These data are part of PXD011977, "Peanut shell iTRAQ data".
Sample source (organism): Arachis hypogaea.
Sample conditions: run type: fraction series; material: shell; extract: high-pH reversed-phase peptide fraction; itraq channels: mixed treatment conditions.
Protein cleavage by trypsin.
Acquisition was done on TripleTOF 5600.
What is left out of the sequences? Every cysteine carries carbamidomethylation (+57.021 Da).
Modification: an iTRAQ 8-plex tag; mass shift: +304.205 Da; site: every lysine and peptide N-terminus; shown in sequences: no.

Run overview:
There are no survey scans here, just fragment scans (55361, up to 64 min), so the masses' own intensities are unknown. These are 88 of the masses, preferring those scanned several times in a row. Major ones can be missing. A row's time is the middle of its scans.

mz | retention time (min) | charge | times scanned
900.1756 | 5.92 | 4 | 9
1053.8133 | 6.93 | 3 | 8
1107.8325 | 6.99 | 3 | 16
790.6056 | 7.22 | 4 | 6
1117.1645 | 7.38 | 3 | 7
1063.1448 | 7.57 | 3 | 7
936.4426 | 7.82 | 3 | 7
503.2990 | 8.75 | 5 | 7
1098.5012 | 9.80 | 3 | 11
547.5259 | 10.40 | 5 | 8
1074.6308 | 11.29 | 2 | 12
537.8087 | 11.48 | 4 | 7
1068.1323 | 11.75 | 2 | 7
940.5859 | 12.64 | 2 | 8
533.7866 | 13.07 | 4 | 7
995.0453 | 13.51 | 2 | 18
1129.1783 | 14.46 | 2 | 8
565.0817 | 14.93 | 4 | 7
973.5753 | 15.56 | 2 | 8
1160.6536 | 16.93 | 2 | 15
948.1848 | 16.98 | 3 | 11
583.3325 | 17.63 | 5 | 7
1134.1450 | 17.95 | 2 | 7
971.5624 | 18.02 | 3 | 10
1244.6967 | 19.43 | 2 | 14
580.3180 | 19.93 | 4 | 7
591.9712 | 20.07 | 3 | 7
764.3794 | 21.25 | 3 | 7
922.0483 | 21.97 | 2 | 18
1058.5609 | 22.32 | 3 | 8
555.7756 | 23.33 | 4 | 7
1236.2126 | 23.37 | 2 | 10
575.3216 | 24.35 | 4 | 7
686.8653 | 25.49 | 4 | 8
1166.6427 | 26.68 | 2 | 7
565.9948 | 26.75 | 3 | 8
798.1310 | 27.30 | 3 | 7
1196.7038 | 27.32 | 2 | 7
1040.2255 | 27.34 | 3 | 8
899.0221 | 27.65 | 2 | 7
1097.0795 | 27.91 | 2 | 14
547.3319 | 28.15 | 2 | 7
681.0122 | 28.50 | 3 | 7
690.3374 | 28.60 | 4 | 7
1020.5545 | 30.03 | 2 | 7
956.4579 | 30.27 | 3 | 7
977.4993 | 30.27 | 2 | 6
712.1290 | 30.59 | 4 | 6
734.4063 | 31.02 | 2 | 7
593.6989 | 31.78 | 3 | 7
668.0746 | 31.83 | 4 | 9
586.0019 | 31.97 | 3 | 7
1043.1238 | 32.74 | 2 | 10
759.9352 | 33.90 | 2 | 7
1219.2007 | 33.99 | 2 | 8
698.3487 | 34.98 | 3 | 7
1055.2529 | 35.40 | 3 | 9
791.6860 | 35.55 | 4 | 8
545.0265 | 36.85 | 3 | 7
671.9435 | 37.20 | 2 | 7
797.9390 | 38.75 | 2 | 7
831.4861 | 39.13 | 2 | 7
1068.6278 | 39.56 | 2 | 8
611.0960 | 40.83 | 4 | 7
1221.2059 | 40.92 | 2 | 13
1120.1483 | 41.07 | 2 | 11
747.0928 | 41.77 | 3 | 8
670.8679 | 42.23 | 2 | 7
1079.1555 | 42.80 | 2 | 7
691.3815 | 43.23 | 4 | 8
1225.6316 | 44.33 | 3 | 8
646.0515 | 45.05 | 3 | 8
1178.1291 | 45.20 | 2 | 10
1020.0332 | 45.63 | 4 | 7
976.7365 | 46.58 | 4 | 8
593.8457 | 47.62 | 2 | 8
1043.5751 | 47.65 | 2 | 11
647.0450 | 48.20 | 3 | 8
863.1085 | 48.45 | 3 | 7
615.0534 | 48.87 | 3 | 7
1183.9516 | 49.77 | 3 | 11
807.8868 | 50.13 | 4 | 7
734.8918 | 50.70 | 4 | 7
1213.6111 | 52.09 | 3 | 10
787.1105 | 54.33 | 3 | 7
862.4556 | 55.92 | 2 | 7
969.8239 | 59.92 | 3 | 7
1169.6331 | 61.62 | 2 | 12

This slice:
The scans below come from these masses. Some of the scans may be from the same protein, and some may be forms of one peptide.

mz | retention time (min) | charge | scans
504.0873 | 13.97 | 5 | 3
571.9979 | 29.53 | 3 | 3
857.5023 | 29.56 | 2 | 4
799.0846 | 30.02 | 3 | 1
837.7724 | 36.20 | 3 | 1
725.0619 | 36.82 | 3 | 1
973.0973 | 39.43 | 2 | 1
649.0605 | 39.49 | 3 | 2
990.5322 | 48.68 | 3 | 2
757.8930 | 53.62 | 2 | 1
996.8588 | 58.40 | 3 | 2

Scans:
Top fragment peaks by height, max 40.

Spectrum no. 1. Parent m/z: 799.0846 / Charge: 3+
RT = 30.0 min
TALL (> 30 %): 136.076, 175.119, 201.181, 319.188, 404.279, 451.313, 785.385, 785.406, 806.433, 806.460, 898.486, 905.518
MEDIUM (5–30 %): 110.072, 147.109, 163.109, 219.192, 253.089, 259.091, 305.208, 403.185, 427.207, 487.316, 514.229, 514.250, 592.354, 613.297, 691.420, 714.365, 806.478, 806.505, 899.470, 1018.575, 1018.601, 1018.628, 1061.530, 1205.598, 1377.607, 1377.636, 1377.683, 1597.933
Peak labels:
mz,ion
175.119,y1 +R
427.207,y3 +HD
514.229,y4 +S
613.297,y5 +V
714.365,y6 +T
785.385,y7 +A
898.486,y8 +I
1061.530,y9 +Y
1205.598,y11 +GS
1377.636,y13 +GD
404.279,b1 +V
592.354,b3 +TS
691.420,b4 +V
806.460,b5 +D
905.518,b6 +V
1018.601,b7 +L
487.316,b2-18
253.089,HD internal
110.072,immonium H
136.076,immonium Y
305.208,tag ion
Best candidate: VTSVDVLGDGSYIATVSHDR (prob. 99%)
From: Pre-mRNA processing factor 4 (PRP4)-like domain-containing protein (Ahy_A06g026835, A0A445CLW3)

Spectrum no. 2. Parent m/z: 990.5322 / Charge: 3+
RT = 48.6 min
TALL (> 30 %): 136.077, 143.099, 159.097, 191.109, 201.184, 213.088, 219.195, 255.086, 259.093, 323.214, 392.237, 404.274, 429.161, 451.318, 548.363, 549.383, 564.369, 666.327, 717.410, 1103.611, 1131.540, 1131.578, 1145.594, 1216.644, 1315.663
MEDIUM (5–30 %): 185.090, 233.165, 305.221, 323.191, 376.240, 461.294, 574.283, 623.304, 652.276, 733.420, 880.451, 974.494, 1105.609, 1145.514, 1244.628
Peak labels: no assignments
Best candidate: unassigned

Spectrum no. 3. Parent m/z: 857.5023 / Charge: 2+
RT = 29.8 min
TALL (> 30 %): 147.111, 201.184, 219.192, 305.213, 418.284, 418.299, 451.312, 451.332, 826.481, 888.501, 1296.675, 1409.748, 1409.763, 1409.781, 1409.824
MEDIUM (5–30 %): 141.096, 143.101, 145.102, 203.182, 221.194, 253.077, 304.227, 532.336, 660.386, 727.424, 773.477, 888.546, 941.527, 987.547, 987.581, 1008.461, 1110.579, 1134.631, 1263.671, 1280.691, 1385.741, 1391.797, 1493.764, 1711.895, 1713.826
Peak labels:
mz,ion
451.312,y1 +K
727.424,y3 +FE
826.481,y4 +V
941.527,y5 +D
1296.675,y10
418.299,b1 +L
532.336,b3 +GG
660.386,b5 +AG
773.477,b6 +L
888.501,b7 +D
987.581,b8 +V
1134.631,b9 +F
1263.671,b10 +E
305.213,tag ion
Best candidate: LGGAGLDVFEK (prob. 99%)
From: glyoxylate reductase (NADP(+)) (Ahy_B09g094879, A0A444XCB6)

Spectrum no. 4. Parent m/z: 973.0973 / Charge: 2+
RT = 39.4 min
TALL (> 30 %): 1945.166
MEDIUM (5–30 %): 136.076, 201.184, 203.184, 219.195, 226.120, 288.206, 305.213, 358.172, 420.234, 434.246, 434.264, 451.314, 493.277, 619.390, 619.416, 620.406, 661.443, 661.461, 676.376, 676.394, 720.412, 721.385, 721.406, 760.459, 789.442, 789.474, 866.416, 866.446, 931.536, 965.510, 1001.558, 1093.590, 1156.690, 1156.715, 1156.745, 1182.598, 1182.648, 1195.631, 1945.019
Peak labels:
mz,ion
451.314,y1 +K
1156.745,y4 +CLK
434.264,b1 +E
676.376,b3 +EL
789.474,b4 +I
Best candidate: EELICLKK (prob. 55%); alternatively anything else (prob. 45%)

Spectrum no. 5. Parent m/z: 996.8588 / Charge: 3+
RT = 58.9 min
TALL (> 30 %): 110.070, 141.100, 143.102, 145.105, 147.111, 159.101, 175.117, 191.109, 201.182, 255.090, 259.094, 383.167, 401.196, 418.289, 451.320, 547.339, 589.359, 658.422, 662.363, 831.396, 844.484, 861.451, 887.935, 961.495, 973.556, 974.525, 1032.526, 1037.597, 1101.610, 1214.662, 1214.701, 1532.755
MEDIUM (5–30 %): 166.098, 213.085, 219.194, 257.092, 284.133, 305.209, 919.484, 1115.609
Peak labels:
mz,ion
175.117,y1 +R
658.422,y6
844.484,y8 +AD
1101.610,y10 +QE
1214.662,y11 +L
418.289,b1 +I
547.339,b2 +E
662.363,b3 +N(+0.98)
919.484,b6 +AEG
1032.526,b7 +L
1532.755,b11
831.396,b12^2+ +E
887.935,b13^2+ +I
1115.609,b8-18
110.070,immonium H
305.209,tag ion
Best candidate: IEN(+0.98)AEGLTHFDEILQEADGIILSR (prob. 85%); alternatively anything else (prob. 15%)
From: a variant or close relative of Pyruvate kinase (Ahy_B09g098675, A0A444XSJ2)

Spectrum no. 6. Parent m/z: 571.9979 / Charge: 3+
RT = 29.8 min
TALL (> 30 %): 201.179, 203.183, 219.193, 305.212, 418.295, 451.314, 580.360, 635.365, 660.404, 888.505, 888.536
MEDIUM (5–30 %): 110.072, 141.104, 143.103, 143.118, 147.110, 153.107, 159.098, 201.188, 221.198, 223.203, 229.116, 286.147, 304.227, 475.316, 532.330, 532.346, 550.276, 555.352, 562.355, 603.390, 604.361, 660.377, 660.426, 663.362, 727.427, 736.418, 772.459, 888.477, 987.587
Same neutral mass as scan 3, at another charge and at about the same time. Shared peaks include scan 3's b1, b7, b8, y1 and y3.
Peak labels:
mz,ion
451.314,y1 +K
580.360,y2 +E
727.427,y3 +F
418.295,b1 +L
475.316,b2 +G
660.404,b5 +GAG
888.505,b7 +LD
987.587,b8 +V
562.355,y2-18
305.212,tag ion
Best candidate: LGGAGLDVFEK (prob. 99%)
From: glyoxylate reductase (NADP(+)) (Ahy_B09g094879, A0A444XCB6)

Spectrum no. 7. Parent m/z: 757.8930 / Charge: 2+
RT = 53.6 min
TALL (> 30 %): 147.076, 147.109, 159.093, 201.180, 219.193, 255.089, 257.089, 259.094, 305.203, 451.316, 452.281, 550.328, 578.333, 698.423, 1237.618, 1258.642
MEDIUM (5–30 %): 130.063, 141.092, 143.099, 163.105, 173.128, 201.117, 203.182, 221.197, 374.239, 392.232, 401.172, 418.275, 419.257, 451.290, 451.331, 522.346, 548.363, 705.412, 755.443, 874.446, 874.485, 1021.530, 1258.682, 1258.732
Peak labels:
mz,ion
147.076,y1 +Q
578.333,b2 +SW
874.485,b5 +PAQ
1021.530,b6 +F
1237.618,b8-18
550.328,a2
159.093,immonium W
Best candidate: SWPAQFFSLQ (prob. 70%); alternatively anything else (prob. 30%)
From: Uncharacterized protein (Ahy_B10g106248, A0A444XA61), if the peptide is right

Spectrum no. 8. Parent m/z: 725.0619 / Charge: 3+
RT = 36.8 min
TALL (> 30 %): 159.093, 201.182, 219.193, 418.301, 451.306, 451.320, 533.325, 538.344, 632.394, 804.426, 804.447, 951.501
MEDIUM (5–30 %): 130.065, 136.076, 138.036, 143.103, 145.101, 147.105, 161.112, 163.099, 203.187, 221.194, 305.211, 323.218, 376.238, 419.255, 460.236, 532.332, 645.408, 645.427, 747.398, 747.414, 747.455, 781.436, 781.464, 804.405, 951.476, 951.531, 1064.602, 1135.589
Peak labels:
mz,ion
451.320,y1 +K
538.344,y2 +S
781.464,y4 +GW
418.301,b1 +L
533.325,b2 +D
632.394,b3 +V
747.414,b4 +N(+0.98)
804.447,b5 +G
951.501,b6 +F
1064.602,b7 +L
159.093,immonium W
305.211,tag ion
Best candidate: LDVN(+0.98)GFLAEQGWSK (prob. 99%)
From: Rieske domain-containing protein (Ahy_B03g068822, A0A445ABA8)

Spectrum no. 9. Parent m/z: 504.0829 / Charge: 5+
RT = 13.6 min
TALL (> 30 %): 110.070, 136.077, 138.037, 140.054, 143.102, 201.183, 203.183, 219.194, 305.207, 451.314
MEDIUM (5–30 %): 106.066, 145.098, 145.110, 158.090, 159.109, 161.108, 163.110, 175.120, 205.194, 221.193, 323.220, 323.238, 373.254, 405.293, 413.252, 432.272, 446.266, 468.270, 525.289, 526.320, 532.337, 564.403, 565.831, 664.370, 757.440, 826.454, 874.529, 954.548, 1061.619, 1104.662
Peak labels: no assignments
Best candidate: no reliable match

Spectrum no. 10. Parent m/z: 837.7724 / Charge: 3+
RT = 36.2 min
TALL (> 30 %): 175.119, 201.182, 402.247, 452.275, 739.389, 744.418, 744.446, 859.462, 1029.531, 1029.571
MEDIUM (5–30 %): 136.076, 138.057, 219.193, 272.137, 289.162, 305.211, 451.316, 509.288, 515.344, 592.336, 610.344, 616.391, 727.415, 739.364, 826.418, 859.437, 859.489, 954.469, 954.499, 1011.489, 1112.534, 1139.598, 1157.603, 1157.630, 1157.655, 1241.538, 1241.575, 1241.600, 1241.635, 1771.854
Peak labels:
mz,ion
175.119,y1 +R
289.162,y2 +N
402.247,y3 +L
744.446,y6 +QTI
859.462,y7 +D
1029.571,y9 +GI
1157.630,y10 +Q
452.275,b1 +F
610.344,b3 +GT
739.389,b4 +E
826.418,b5 +S
954.469,b6 +Q
1011.489,b7 +G
1112.534,b8 +T
1241.600,b9 +E
272.137,y2-17
727.415,y6-17
1139.598,y10-18
592.336,b3-18
305.211,tag ion
Best candidate: FGTESQGTELQGIDQTILNR (prob. 99%)
From: ESCRT-II complex subunit VPS25 (Ahy_Scaffold1g107377, A0A444WVK6)

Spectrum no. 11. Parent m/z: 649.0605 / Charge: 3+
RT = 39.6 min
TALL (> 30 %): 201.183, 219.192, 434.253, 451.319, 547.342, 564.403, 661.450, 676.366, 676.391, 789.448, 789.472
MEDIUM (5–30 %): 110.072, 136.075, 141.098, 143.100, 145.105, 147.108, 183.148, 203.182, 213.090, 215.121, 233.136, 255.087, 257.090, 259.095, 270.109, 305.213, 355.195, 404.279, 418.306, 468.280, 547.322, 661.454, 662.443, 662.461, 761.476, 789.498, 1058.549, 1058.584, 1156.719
Peak labels:
mz,ion
451.319,y1 +K
564.403,y2 +L
661.454,y3 +P
1156.719,y8
434.253,b1 +E
547.342,b2 +I
676.391,b3 +E
789.472,b4 +L
1058.584,b7 +PN(+0.98)G
761.476,a4
270.109,PN(+0.98)G internal
305.213,tag ion
Best candidate: EIELPN(+0.98)GLLPLK (prob. 95%)
From: DUF538 family protein (Ahy_A06g027303, A0A445CN73)

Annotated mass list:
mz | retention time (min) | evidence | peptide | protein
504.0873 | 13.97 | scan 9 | not assigned | -
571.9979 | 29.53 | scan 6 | LGGAGLDVFEK | glyoxylate reductase (NADP(+)) (A0A444XCB6)
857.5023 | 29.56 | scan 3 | LGGAGLDVFEK | glyoxylate reductase (NADP(+)) (A0A444XCB6)
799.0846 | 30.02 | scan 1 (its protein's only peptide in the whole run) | VTSVDVLGDGSYIATVSHDR | Pre-mRNA processing factor 4 (PRP4)-like domain-containing protein (A0A445CLW3) (rests on one peptide)
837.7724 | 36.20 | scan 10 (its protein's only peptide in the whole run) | FGTESQGTELQGIDQTILNR | ESCRT-II complex subunit VPS25 (A0A444WVK6) (rests on one peptide)
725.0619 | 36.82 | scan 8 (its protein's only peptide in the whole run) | LDVN(+0.98)GFLAEQGWSK | Rieske domain-containing protein (A0A445ABA8) (rests on one peptide)
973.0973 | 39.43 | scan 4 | EELICLKK (uncertain) | -
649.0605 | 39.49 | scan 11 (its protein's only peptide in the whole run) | EIELPN(+0.98)GLLPLK | DUF538 family protein (A0A445CN73) (rests on one peptide)
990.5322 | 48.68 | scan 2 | not assigned | -
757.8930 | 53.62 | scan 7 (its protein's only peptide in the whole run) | SWPAQFFSLQ (uncertain) | Uncharacterized protein (A0A444XA61), if the peptide is right (rests on one peptide)
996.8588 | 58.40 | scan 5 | IEN(+0.98)AEGLTHFDEILQEADGIILSR | a variant or close relative of Pyruvate kinase (A0A444XSJ2)